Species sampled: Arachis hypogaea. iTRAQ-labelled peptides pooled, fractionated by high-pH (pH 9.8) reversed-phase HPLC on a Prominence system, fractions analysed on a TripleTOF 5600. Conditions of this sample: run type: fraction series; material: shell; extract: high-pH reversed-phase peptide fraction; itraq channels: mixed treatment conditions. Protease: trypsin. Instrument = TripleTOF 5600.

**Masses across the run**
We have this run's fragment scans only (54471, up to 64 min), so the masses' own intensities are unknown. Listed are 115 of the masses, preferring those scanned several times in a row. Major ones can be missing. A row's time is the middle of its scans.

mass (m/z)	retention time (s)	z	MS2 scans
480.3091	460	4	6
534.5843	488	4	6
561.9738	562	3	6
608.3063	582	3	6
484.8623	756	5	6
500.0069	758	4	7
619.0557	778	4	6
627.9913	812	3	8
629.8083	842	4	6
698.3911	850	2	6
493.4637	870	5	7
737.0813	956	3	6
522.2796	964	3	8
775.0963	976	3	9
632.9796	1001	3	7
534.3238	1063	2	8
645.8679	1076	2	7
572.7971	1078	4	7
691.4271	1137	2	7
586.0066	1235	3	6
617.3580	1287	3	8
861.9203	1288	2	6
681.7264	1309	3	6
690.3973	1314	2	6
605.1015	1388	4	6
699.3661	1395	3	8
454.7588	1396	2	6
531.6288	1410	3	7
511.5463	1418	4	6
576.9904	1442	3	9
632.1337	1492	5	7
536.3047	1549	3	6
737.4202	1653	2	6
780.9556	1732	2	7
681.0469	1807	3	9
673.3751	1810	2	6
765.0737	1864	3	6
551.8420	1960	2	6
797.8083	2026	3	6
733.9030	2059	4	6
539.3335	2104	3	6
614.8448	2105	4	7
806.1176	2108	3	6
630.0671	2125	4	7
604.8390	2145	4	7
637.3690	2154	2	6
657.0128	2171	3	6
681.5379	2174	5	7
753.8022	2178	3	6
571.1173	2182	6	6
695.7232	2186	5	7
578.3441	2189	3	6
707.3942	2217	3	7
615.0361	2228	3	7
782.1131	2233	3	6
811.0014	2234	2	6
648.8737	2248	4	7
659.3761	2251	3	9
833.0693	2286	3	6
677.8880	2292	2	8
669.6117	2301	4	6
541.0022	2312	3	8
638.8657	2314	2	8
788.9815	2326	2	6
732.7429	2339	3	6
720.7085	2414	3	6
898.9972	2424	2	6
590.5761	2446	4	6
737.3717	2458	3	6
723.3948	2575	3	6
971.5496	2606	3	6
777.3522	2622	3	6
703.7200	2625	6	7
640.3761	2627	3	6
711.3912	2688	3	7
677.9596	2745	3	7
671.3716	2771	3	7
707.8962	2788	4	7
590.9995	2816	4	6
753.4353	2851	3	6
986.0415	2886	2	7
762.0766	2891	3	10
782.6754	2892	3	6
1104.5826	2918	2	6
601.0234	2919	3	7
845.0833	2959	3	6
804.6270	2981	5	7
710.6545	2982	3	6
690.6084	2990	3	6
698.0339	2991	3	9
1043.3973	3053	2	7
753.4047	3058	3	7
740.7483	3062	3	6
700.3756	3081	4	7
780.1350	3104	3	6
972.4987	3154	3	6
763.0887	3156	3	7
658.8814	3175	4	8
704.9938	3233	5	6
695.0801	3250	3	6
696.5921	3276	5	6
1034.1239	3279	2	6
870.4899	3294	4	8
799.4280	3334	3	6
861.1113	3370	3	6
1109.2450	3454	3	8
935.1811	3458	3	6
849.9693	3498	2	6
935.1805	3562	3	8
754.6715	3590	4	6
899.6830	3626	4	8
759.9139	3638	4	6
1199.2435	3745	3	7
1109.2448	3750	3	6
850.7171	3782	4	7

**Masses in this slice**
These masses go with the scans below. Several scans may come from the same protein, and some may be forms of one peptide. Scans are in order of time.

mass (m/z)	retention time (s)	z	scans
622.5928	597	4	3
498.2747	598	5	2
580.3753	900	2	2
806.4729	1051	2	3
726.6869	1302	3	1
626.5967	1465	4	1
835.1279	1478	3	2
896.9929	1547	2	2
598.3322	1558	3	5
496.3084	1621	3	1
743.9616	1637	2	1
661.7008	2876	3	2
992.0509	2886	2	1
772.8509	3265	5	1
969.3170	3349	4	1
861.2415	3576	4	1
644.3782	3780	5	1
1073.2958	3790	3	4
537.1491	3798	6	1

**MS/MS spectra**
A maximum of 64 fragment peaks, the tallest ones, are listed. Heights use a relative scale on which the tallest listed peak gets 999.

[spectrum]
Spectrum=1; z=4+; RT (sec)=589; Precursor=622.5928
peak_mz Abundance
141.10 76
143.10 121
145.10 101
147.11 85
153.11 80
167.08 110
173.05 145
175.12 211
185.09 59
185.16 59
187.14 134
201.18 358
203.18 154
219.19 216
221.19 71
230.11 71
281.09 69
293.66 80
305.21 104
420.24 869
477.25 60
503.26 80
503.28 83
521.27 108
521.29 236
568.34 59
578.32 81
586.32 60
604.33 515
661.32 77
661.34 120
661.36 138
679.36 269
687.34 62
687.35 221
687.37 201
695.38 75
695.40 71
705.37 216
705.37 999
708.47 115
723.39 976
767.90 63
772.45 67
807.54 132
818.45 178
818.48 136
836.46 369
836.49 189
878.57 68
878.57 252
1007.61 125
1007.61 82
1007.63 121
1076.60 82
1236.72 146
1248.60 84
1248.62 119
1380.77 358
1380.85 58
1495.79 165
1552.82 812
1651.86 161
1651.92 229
Best match: (itraq8)-DTTTIVGDGSTQEAVTK(itraq8)R (confidence 99%)
Ion assignments:
int GD	173.05
y(1)	175.12
int TQ	230.11
b(1)	420.24
b(2)-H2O	503.28
b(2)	521.29
y(7)++	568.34
b(3)-H2O	604.33
b(4)-H2O	705.37
y(3)	708.47
b(4)	723.39
y(12)-H2O++	767.90
y(4)	807.54
b(5)-H2O	818.45
b(5)	836.46
y(5)	878.57
y(6)	1007.61
y(8)	1236.72
y(10)	1380.77
y(11)	1495.79
y(12)	1552.82
y(13)	1651.92

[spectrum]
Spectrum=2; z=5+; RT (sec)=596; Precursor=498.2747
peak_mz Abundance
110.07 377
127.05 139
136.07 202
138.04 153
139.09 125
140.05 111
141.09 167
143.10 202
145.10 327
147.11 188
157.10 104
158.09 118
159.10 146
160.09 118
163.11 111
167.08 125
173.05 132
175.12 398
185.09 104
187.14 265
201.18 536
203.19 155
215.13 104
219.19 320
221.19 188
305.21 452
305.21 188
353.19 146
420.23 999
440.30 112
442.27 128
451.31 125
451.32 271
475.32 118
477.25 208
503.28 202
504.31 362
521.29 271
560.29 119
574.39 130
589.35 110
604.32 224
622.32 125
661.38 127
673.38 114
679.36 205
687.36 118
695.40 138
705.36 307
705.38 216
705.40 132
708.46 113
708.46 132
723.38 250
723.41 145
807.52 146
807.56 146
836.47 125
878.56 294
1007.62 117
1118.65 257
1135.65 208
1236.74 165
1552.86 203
The same neutral mass as scan 1, in a different charge state and at about the same time. The peaks in common include scan 1's b(4), b(5), y(1), y(3), y(4), y(5), y(6) and y(8).
Best match: (itraq8)-DTTTIVGDGSTQEAVTK(itraq8)R (confidence 99%)
Ion assignments:
y(1)-NH3	158.09
y(1)	175.12
b(1)	420.23
b(2)-H2O	503.28
y(6)++	504.31
b(2)	521.29
b(3)-H2O	604.32
b(4)-H2O	705.38
y(3)	708.46
b(4)	723.38
y(4)	807.52
b(5)	836.47
y(5)	878.56
y(6)	1007.62
y(7)-NH3	1118.65
y(7)	1135.65
y(8)	1236.74

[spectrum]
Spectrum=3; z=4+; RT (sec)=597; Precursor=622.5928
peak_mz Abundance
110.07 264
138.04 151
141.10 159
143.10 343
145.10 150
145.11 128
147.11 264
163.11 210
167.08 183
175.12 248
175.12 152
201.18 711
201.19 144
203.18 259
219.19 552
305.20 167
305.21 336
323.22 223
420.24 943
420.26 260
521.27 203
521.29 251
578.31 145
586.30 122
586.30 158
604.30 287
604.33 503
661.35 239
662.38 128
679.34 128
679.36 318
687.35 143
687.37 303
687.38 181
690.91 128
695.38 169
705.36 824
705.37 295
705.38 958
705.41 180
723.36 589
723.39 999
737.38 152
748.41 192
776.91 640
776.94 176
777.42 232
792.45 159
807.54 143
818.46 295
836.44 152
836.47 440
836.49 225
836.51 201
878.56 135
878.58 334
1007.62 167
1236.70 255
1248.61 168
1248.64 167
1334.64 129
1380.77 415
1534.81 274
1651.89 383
Same precursor as scan 1 and at about the same time. Recurring here: scan 1's b(5), y(1), y(4), y(5), y(6), y(8), y(10) and y(13).
Best match: (itraq8)-DTTTIVGDGSTQEAVTK(itraq8)R (confidence 99%)
Ion assignments:
y(1)	175.12
cleaved tag	305.21
b(1)	420.24
b(2)	521.29
b(3)-H2O	604.33
y(9)++	662.38
b(4)-H2O	705.37
b(4)	723.39
y(11)++	748.41
y(12)++	776.91
y(4)	807.54
b(5)-H2O	818.46
b(5)	836.47
y(5)	878.58
y(6)	1007.62
y(8)	1236.70
y(10)	1380.77
y(12)-H2O	1534.81
y(13)	1651.89

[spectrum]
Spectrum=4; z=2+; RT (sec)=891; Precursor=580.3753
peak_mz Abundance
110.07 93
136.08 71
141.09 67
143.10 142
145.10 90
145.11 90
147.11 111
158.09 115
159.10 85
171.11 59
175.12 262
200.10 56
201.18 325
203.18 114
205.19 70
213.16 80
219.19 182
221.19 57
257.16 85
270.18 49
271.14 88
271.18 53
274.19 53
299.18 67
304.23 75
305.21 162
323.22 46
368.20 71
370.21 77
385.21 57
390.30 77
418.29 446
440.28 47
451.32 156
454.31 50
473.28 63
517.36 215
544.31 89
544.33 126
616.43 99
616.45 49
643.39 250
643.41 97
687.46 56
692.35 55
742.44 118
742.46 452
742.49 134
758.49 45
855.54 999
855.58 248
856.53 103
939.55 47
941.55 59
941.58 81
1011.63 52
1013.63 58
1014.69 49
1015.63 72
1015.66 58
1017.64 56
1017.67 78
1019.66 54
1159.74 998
Best match: (itraq8)-LVVAAQVR (confidence 99%)
Ion assignments:
y(1)-NH3	158.09
y(1)	175.12
y(2)-NH3	257.16
y(2)	274.19
cleaved tag	305.21
int VAAQ	370.21
y(3)-NH3	385.21
a(1)	390.30
b(1)	418.29
y(4)	473.28
b(2)	517.36
y(5)	544.33
b(3)	616.43
y(6)	643.39
b(4)	687.46
y(7)	742.46
b(5)	758.49
prec	1159.74

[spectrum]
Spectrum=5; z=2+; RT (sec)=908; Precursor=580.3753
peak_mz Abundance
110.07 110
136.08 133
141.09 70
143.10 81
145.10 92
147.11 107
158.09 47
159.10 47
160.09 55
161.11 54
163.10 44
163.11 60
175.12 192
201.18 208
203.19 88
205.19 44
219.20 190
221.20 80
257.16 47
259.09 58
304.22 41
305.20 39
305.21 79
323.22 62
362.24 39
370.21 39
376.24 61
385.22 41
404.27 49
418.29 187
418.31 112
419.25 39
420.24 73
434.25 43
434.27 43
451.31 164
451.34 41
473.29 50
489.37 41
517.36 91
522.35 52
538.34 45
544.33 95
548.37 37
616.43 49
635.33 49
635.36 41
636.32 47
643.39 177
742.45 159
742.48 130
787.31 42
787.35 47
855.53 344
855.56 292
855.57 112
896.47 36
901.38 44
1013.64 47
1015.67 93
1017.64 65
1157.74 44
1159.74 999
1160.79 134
Same precursor as scan 4 and at about the same time. Recurring here: scan 4's b(1), b(2), b(3), y(1), y(4), y(5), y(6) and y(7).
Best match: (itraq8)-LVVAAQVR (confidence 99%)
Ion assignments:
y(1)-NH3	158.09
y(1)	175.12
y(2)-NH3	257.16
cleaved tag	305.21
y(3)-NH3	385.22
b(1)	418.29
y(4)	473.29
a(2)	489.37
b(2)	517.36
y(5)	544.33
b(3)	616.43
y(6)	643.39
y(7)	742.45

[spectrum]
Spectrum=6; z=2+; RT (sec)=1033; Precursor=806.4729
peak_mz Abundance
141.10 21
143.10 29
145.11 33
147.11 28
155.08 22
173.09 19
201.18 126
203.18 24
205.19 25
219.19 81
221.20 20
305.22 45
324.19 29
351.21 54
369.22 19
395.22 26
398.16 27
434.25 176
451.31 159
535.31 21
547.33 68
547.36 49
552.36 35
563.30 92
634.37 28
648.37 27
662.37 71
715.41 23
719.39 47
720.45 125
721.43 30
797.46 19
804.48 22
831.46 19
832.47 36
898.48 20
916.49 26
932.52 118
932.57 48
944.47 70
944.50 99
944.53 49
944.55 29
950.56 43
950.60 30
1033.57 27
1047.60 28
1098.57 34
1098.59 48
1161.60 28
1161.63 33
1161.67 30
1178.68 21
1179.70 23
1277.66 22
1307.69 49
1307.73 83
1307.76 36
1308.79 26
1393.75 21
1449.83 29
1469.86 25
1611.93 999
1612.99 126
Best match: (itraq8)-EEVGLTLDK(itraq8) (confidence 99%)
Ion assignments:
b(1)	434.25
y(1)	451.31
a(2)	535.31
b(2)	563.30
a(3)	634.37
b(3)	662.37
b(4)	719.39
prec-H2O++	797.46
a(5)	804.48
b(5)	832.47
y(6)-H2O	932.57
b(8)	1161.63
y(8)-NH3	1161.67
y(8)	1178.68

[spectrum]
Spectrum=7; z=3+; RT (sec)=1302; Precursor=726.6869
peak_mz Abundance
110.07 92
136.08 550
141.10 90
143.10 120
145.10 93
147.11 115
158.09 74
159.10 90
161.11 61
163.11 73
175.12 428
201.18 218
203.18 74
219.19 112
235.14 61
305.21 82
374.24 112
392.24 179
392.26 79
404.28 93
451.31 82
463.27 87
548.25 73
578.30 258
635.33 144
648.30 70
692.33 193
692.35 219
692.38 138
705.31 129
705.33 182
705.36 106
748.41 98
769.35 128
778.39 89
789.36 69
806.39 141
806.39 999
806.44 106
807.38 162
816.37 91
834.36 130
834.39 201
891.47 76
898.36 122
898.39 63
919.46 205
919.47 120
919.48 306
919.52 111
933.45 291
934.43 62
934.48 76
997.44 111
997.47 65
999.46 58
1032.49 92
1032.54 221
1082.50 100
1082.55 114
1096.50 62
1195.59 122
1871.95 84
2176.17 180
Best match: (itraq8)-SADNNLYVVEGM(ox)QFDR (confidence 99%)
Ion assignments:
Y immonium	136.08
y(1)-NH3	158.09
y(1)	175.12
b(1)	392.24
y(4)-NH3	548.25
b(3)	578.30
y(5)-CH4SO	648.30
b(4)	692.35
y(6)-CH4SO	705.33
b(5)-NH3	789.36
b(5)	806.39
a(6)	891.47
y(7)	898.36
b(6)	919.47
y(8)	997.44
b(7)	1082.55
y(9)	1096.50

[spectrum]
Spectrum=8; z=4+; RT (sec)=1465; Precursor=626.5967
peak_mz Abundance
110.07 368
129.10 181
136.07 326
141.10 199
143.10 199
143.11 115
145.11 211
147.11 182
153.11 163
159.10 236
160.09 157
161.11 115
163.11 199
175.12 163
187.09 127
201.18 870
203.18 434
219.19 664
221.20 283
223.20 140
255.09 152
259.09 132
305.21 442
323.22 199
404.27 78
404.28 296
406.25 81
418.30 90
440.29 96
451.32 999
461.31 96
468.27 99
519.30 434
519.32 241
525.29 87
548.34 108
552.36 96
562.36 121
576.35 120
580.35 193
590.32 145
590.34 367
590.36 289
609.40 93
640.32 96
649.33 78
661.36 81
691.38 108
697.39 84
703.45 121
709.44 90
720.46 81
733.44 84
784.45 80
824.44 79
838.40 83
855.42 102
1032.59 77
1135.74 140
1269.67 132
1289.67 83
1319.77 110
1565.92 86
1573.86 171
Best match: (itraq8)-VDAIK(itraq8)DSLDNDEEK(itraq8) (confidence 99%)
Ion assignments:
cleaved tag	305.21
b(1)	404.28
y(1)	451.32
b(2)	519.30
a(3)	562.36
y(2)	580.35
b(3)	590.34
y(3)-H2O	691.38
y(4)	824.44
b(5)	1135.74
b(7)-H2O	1319.77
b(9)	1565.92

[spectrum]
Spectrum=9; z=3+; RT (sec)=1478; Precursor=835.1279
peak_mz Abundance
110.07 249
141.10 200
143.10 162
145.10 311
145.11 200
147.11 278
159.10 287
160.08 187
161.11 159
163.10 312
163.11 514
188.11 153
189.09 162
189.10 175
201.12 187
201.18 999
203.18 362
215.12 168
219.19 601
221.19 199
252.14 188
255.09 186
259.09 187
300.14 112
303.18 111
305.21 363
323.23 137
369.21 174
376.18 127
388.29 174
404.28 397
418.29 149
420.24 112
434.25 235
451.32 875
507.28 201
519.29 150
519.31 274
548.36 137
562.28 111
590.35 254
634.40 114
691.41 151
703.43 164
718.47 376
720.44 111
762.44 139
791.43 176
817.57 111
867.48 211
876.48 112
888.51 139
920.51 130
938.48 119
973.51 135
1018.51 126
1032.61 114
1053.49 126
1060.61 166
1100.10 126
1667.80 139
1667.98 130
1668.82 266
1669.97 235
Same neutral mass as scan 8, at another charge and at about the same time. Shared peaks include scan 8's b(1), b(2), b(3) and y(1).
Best match: (itraq8)-VDAIK(itraq8)DSLDNDEEK(itraq8) (confidence 99%)
Ion assignments:
b(1)	404.28
y(1)	451.32
b(2)	519.31
b(3)	590.35
y(3)-H2O	691.41
b(4)	703.43
y(5)	938.48
b(13)-NH3++	1018.51
y(6)	1053.49

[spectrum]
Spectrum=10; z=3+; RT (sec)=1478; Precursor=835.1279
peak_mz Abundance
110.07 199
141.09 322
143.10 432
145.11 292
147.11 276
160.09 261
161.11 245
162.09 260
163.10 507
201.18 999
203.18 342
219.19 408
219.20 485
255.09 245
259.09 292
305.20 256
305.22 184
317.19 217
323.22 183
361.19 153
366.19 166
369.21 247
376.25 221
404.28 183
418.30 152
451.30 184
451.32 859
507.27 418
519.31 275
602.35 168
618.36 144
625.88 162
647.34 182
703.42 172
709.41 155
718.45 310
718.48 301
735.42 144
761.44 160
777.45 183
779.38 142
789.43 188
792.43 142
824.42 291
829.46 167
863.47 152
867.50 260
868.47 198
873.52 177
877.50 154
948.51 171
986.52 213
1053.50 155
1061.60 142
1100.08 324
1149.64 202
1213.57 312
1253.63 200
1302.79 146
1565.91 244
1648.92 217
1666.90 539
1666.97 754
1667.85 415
Same precursor as scan 9 and at about the same time. Recurring here: that scan's b(1), b(2), b(4), y(1) and y(6).
Best match: (itraq8)-VDAIK(itraq8)DSLDNDEEK(itraq8) (confidence 99%)
Ion assignments:
b(1)	404.28
y(1)	451.32
b(2)	519.31
b(6)++	625.88
b(4)	703.42
y(3)	709.41
y(4)	824.42
prec-NH3+++	829.46
y(11)-H2O++	948.51
y(6)	1053.50
y(8)	1253.63
b(9)	1565.91

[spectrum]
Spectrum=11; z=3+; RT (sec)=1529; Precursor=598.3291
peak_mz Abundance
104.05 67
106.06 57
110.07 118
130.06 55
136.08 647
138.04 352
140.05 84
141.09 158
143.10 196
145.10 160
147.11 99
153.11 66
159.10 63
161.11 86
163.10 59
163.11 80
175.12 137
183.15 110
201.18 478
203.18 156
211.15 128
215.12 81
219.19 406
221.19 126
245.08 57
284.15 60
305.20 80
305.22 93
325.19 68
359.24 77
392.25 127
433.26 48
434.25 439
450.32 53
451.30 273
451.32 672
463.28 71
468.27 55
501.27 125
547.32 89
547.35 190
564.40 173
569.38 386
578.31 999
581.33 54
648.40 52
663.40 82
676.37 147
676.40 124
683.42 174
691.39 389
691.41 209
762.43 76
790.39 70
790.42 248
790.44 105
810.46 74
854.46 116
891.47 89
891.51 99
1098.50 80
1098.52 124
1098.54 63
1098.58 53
Best match: (itraq8)-SADLYEDMIK(itraq8) (confidence 99%)
Ion assignments:
M immonium	104.05
Y immonium	136.08
b(1)	392.25
y(1)	451.32
b(2)	463.28
y(2)	564.40
b(3)	578.31
a(4)	663.40
b(4)	691.39
y(4)	810.46
b(5)	854.46
b(7)	1098.52

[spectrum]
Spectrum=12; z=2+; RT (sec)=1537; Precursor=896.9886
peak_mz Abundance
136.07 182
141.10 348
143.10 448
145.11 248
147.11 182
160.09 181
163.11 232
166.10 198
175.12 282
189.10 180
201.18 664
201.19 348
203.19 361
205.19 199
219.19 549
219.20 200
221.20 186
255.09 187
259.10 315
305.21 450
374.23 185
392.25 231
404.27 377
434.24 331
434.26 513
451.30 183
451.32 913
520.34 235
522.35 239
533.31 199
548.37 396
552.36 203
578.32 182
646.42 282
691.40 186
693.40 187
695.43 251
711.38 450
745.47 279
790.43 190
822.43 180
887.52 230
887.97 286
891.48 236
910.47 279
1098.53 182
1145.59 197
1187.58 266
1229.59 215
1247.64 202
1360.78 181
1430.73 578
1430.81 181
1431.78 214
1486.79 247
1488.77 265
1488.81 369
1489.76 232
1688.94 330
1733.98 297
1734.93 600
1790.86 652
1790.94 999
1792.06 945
The same neutral mass as scan 11, at another charge and at about the same time. The peaks in common include scan 11's b(1), b(3), b(4), b(7) and y(1).
Best match: (itraq8)-SADLYEDMIK(itraq8) (confidence 90%)
Ion assignments:
Y immonium	136.07
b(1)	392.25
y(1)	451.32
b(3)	578.32
b(4)	691.40
y(3)	695.43
prec-H2O++	887.97
b(7)	1098.53
b(8)	1229.59

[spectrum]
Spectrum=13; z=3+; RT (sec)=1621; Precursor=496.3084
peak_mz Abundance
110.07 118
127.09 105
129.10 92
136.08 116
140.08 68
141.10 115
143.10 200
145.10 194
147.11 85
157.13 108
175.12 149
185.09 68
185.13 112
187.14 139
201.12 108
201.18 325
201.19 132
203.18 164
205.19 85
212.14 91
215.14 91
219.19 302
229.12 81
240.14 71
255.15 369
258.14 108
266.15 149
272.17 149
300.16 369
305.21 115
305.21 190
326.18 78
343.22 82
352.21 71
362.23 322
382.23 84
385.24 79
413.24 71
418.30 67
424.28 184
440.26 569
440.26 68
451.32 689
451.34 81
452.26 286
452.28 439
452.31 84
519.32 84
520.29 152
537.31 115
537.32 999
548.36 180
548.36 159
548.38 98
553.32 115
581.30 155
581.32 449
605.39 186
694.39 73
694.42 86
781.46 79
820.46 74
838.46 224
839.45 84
Best match: LADLVGVTLGPK(itraq8) (confidence 99%)
Ion assignments:
a(2)	157.13
b(2)	185.13
b(3)	300.16
cleaved tag	305.21
b(4)	413.24
y(1)	451.32
y(2)	548.36
y(3)	605.39

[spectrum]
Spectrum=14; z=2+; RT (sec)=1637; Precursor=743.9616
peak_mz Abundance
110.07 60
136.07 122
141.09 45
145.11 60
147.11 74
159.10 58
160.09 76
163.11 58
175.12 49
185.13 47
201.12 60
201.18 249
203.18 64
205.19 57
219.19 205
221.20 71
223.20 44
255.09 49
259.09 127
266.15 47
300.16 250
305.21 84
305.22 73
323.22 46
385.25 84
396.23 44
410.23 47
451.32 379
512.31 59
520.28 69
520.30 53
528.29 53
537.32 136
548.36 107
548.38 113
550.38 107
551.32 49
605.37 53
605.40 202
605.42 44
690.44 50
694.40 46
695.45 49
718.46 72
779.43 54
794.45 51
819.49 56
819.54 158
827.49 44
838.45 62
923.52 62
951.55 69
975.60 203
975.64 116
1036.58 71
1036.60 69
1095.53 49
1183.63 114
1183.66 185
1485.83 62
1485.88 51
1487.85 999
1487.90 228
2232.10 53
Same neutral mass as scan 13, in a different charge state and at about the same time. Shared peaks include that scan's b(2), b(3), y(1), y(2) and y(3).
Best match: LADLVGVTLGPK(itraq8) (confidence 99%)
Ion assignments:
b(2)	185.13
b(3)	300.16
y(1)	451.32
b(5)	512.31
y(2)	548.38
b(6)-H2O	551.32
y(3)	605.40
y(7)	975.60
b(11)	1036.60

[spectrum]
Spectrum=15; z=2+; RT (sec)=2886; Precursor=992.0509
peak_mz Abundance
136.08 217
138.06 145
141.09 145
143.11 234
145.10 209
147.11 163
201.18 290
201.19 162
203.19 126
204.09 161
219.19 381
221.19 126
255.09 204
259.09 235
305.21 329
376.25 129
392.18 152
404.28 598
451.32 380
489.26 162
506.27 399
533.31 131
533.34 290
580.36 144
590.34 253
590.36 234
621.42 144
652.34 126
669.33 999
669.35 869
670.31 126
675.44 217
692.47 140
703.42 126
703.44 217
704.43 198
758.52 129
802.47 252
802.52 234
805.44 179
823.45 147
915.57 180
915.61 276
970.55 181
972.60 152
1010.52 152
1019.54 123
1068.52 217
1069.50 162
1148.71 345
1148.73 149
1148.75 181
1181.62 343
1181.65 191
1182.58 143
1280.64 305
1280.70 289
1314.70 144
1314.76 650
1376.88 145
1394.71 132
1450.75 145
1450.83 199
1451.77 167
Best match: (itraq8)-VEGLVLGGVADYPSFR (confidence 99%)
Ion assignments:
Y immonium	136.08
cleaved tag	305.21
b(1)	404.28
y(4)	506.27
b(3)	590.34
y(5)	669.33
b(4)	703.42
b(6)	915.57
b(7)	972.60
y(10)	1068.52
y(11)	1181.62
y(12)	1280.64
b(11)	1314.76
y(14)	1450.75

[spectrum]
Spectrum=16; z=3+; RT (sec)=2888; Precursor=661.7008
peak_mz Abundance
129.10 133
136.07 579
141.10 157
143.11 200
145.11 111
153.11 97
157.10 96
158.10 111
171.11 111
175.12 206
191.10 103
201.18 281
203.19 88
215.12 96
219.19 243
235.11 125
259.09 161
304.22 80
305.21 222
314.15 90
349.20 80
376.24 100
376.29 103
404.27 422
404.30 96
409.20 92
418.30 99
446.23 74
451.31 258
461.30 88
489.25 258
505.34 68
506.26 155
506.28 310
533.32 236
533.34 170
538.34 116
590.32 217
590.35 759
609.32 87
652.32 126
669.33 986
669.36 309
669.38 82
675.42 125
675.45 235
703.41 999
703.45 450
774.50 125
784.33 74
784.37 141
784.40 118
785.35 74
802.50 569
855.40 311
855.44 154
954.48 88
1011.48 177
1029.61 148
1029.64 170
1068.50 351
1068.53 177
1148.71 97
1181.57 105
Same neutral mass as scan 15, at another charge and at about the same time. Shared peaks include that scan's b(1), b(4), y(4), y(5) and y(10).
Best match: (itraq8)-VEGLVLGGVADYPSFR (confidence 99%)
Ion assignments:
Y immonium	136.07
int GL	171.11
y(1)	175.12
cleaved tag	305.21
a(1)	376.29
b(1)	404.27
y(4)-NH3	489.25
a(2)	505.34
y(4)	506.26
b(2)	533.32
b(3)	590.35
y(5)	669.33
b(4)	703.41
a(5)	774.50
y(6)	784.37
b(5)	802.50
y(7)	855.40
y(8)	954.48
y(9)	1011.48
b(8)	1029.64
y(10)	1068.50
y(11)	1181.57

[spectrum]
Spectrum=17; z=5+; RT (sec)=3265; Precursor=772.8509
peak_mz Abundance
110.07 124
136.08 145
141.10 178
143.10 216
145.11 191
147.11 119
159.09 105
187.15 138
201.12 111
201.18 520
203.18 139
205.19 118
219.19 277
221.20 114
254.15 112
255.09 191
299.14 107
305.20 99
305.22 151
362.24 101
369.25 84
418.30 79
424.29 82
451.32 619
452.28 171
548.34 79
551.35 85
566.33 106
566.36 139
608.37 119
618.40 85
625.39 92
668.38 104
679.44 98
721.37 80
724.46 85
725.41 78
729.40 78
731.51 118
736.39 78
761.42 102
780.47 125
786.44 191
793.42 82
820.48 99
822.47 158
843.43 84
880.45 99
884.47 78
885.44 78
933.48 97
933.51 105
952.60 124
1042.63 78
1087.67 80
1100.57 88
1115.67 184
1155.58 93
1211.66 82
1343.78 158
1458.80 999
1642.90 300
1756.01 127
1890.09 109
Best match: (itraq8)-K(itraq8)SQYLDDIAILTGGTVIREEVGLTLDK(itraq8) (confidence 90%)
Ion assignments:
Y immonium	136.08
b(1)++	369.25
y(1)	451.32
y(2)-H2O	548.34
y(3)	679.44
y(4)	780.47
b(8)++	786.44
b(3)	952.60
a(4)	1087.67
b(4)	1115.67
b(6)	1343.78
b(7)	1458.80
b(9)	1642.90
b(10)	1756.01

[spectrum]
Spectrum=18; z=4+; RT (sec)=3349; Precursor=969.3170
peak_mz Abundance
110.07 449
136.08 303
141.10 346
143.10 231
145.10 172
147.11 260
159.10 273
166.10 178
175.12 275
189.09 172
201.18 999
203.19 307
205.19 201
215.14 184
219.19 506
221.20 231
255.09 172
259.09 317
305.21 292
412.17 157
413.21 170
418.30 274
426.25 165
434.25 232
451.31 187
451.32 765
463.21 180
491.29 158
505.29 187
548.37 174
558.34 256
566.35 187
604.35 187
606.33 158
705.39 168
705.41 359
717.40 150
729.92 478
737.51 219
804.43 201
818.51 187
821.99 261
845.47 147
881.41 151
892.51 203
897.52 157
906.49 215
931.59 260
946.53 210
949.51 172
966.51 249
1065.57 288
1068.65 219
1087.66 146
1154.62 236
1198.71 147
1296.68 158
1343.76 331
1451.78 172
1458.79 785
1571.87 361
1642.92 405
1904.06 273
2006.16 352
Best match: (itraq8)-K(itraq8)SQYLDDIAILTGGTVIREEIGLTLDK(itraq8) (confidence 90%)
Ion assignments:
Y immonium	136.08
cleaved tag	305.21
y(1)	451.32
b(4)++	558.34
y(2)	566.35
b(1)	737.51
b(6)	1343.76
b(7)	1458.79
b(8)	1571.87
b(9)	1642.92
y(16)	2006.16

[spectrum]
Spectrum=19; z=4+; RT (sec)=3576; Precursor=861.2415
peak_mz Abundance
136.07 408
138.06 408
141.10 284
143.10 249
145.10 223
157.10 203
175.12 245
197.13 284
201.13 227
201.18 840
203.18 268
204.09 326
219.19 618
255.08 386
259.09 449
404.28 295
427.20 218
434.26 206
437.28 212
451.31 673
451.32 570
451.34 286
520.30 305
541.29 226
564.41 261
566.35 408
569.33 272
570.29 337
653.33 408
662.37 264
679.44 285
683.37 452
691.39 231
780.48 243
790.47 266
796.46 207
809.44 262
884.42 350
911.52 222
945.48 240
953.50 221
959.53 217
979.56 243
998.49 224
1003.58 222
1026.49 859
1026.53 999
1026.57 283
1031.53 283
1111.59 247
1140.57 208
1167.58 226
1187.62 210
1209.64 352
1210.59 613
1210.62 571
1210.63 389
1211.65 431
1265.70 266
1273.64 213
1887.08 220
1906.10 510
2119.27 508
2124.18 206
Compared with scan 18, this peptide measures about 432.30 Da lighter. Shared peaks include that scan's y(1) and y(2). Moved by the same mass: that scan's b(7) to 1026.49 (b(6) here), b(9) to 1210.62 (b(8) here).
Best match: (itraq8)-SQYLDDIAILTGGTVIREEIGLTLDK(itraq8) (confidence 90%)
Ion assignments:
Y immonium	136.07
y(1)	451.32
b(2)	520.30
y(2)	566.35
y(3)	679.44
b(3)	683.37
y(4)	780.48
b(4)	796.46
y(16)++	1003.58
b(6)	1026.49
b(8)	1210.62
y(15)-H2O	1887.08

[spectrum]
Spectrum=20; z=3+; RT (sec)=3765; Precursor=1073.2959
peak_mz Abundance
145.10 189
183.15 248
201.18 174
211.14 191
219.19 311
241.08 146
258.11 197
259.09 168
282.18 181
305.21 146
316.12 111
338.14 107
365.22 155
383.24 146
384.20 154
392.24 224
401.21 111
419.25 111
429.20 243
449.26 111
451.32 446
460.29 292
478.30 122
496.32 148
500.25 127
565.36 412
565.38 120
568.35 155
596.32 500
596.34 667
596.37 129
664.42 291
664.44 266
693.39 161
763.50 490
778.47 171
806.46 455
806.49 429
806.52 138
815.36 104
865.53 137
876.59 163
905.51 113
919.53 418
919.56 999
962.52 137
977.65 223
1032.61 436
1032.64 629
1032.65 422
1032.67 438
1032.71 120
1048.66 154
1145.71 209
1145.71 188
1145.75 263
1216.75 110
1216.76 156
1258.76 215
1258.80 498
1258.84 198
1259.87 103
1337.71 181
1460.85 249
Best match: (itraq8)-SGFPILIIAEDIEQEPLATLVVNK(itraq8) (confidence 99%)
Ion assignments:
int PI-CO	183.15
int PI	211.14
b(1)	392.24
y(1)	451.32
int PLATL	496.32
y(2)	565.36
a(3)	568.35
b(3)	596.34
y(3)	664.42
b(4)	693.39
y(4)	763.50
a(5)	778.47
b(5)	806.46
y(5)	876.59
b(6)	919.56
y(6)	977.65
b(7)	1032.64
y(7)	1048.66
b(8)	1145.71
b(9)	1216.76
y(9)	1258.80
b(11)	1460.85

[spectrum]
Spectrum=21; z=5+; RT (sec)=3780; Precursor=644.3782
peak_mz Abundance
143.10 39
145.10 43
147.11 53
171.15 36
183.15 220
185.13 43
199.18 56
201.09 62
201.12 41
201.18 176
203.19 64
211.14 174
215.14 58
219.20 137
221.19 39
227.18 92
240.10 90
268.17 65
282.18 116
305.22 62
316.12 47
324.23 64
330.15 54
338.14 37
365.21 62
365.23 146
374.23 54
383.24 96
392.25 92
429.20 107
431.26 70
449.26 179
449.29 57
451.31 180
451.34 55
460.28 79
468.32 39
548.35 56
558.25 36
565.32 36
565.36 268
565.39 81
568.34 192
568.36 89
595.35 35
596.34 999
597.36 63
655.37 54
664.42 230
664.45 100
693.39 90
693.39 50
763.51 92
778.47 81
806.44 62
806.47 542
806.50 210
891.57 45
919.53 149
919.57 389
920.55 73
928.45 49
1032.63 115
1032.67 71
The same neutral mass as scan 20, in a different charge state and at about the same time. Recurring here: scan 20's b(4), b(5), b(6), b(7), y(1), y(2), y(3) and y(4).
Best match: (itraq8)-SGFPILIIAEDIEQEPLATLVVNK(itraq8) (confidence 90%)
Ion assignments:
int IA	185.13
int AE	201.09
int PI	211.14
int AED	316.12
b(1)	392.25
int IAED	429.20
b(2)-H2O	431.26
b(2)	449.26
y(1)	451.31
y(2)	565.36
a(3)	568.34
b(3)	596.34
y(3)	664.42
b(4)	693.39
y(4)	763.51
a(5)	778.47
b(5)	806.47
a(6)	891.57
b(6)	919.57
b(7)	1032.63

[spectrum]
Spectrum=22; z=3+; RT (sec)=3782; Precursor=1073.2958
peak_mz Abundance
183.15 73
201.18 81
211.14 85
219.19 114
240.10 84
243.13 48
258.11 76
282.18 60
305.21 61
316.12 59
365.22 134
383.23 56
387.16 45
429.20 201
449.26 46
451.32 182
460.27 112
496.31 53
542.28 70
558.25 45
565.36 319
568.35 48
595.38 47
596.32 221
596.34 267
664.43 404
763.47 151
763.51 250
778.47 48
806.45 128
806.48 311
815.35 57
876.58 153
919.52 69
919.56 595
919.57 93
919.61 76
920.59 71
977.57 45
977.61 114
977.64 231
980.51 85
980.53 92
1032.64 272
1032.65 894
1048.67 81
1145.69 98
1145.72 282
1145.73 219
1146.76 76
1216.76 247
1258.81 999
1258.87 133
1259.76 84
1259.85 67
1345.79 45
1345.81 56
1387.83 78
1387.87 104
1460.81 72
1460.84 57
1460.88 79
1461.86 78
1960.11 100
Same precursor as scan 20 and at about the same time. Recurring here: that scan's y(1), y(2), y(3), y(4), y(5), y(6), y(7) and y(9).
Best match: (itraq8)-SGFPILIIAEDIEQEPLATLVVNK(itraq8) (confidence 99%)
Ion assignments:
int PI-CO	183.15
int PI	211.14
int EQ-H2O	240.10
int IE	243.13
int EQ	258.11
int PLA	282.18
cleaved tag	305.21
int AED	316.12
b(2)	449.26
y(1)	451.32
y(2)	565.36
a(3)	568.35
b(3)	596.34
y(3)	664.43
y(4)	763.51
b(5)	806.48
y(5)	876.58
b(6)	919.56
y(6)	977.64
b(7)	1032.64
y(7)	1048.67
b(8)	1145.72
b(9)	1216.76
y(9)	1258.81
b(10)	1345.81
y(10)	1387.83
b(11)	1460.84

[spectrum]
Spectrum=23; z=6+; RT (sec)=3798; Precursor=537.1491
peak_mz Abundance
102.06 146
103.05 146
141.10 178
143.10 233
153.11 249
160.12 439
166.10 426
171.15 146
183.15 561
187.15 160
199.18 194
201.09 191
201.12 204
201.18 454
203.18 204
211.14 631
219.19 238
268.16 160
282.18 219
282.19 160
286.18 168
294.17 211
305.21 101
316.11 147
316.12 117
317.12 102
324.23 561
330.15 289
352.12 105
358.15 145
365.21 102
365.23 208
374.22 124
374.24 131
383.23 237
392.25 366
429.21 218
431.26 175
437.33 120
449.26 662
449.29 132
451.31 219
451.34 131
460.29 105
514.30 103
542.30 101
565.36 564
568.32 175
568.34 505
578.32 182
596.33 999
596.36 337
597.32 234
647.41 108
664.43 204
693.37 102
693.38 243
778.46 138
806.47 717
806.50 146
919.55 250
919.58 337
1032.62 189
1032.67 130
Same neutral mass as scan 21, in a different charge state and at about the same time. The peaks in common include scan 21's b(3), b(4), b(5), b(6), b(7), y(1), y(2) and y(3).
Best match: (itraq8)-SGFPILIIAEDIEQEPLATLVVNK(itraq8) (confidence 90%)
Ion assignments:
E immonium	102.06
int LAT-H2O	268.16
int LAT	286.18
int PLAT	383.23
b(1)	392.25
b(2)-H2O	431.26
b(2)	449.26
y(1)	451.31
y(2)	565.36
a(3)	568.34
b(3)-H2O	578.32
b(3)	596.33
y(3)-NH3	647.41
y(3)	664.43
b(4)	693.38
b(5)	806.47
b(6)	919.55
b(7)	1032.62

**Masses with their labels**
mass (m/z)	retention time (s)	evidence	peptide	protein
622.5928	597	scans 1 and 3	(itraq8)-DTTTIVGDGSTQEAVTK(itraq8)R	a variant or close relative of RuBisCO large subunit-binding protein subunit beta (A0A444Y2S5)
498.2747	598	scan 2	(itraq8)-DTTTIVGDGSTQEAVTK(itraq8)R	a variant or close relative of RuBisCO large subunit-binding protein subunit beta (A0A444Y2S5)
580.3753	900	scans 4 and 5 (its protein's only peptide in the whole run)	(itraq8)-LVVAAQVR	Rubisco accumulation factor 1 C-terminal domain-containing protein (A0A445EAZ5) (rests on one peptide)
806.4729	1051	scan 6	(itraq8)-EEVGLTLDK(itraq8)	a variant or close relative of RuBisCO large subunit-binding protein subunit beta (A0A444Y2S5)
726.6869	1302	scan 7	(itraq8)-SADNNLYVVEGM(ox)QFDR	RuBisCO large subunit-binding protein subunit beta (A0A444Y2S5)
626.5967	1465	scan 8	(itraq8)-VDAIK(itraq8)DSLDNDEEK(itraq8)	RuBisCO large subunit-binding protein subunit beta (A0A444Y2S5)
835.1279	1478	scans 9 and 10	(itraq8)-VDAIK(itraq8)DSLDNDEEK(itraq8)	RuBisCO large subunit-binding protein subunit beta (A0A444Y2S5)
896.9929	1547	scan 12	(itraq8)-SADLYEDMIK(itraq8)	TOG domain-containing protein (A0A444YMG4)
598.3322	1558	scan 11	(itraq8)-SADLYEDMIK(itraq8)	TOG domain-containing protein (A0A444YMG4)
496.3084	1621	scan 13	LADLVGVTLGPK(itraq8)	RuBisCO large subunit-binding protein subunit beta (A0A444Y2S5)
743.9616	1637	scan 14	LADLVGVTLGPK(itraq8)	RuBisCO large subunit-binding protein subunit beta (A0A444Y2S5)
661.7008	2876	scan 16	(itraq8)-VEGLVLGGVADYPSFR	TOG domain-containing protein (A0A444YMG4)
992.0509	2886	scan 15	(itraq8)-VEGLVLGGVADYPSFR	TOG domain-containing protein (A0A444YMG4)
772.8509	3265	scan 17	(itraq8)-K(itraq8)SQYLDDIAILTGGTVIREEVGLTLDK(itraq8)	a variant or close relative of RuBisCO large subunit-binding protein subunit beta (A0A444Y2S5)
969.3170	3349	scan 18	(itraq8)-K(itraq8)SQYLDDIAILTGGTVIREEIGLTLDK(itraq8)	RuBisCO large subunit-binding protein subunit beta (A0A444Y2S5)
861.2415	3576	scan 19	(itraq8)-SQYLDDIAILTGGTVIREEIGLTLDK(itraq8)	RuBisCO large subunit-binding protein subunit beta (A0A444Y2S5)
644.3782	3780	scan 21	(itraq8)-SGFPILIIAEDIEQEPLATLVVNK(itraq8)	RuBisCO large subunit-binding protein subunit beta (A0A444Y2S5)
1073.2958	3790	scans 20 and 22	(itraq8)-SGFPILIIAEDIEQEPLATLVVNK(itraq8)	RuBisCO large subunit-binding protein subunit beta (A0A444Y2S5)
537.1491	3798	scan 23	(itraq8)-SGFPILIIAEDIEQEPLATLVVNK(itraq8)	RuBisCO large subunit-binding protein subunit beta (A0A444Y2S5)

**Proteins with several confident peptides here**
- Scans 1, 2, 3, 6, 7, 8, 9, 10, 13, 14, 17, 18, 19, 20, 21, 22 and 23: 9 peptides of RuBisCO large subunit-binding protein subunit beta (Ahy_B08g091745, A0A444Y2S5) or of its close relatives.
- Scans 11, 12, 15 and 16: 2 peptides of TOG domain-containing protein (Ahy_B06g081942, A0A444YMG4). These scans cover residues 370-385 and 507-516 of its 1474 residues.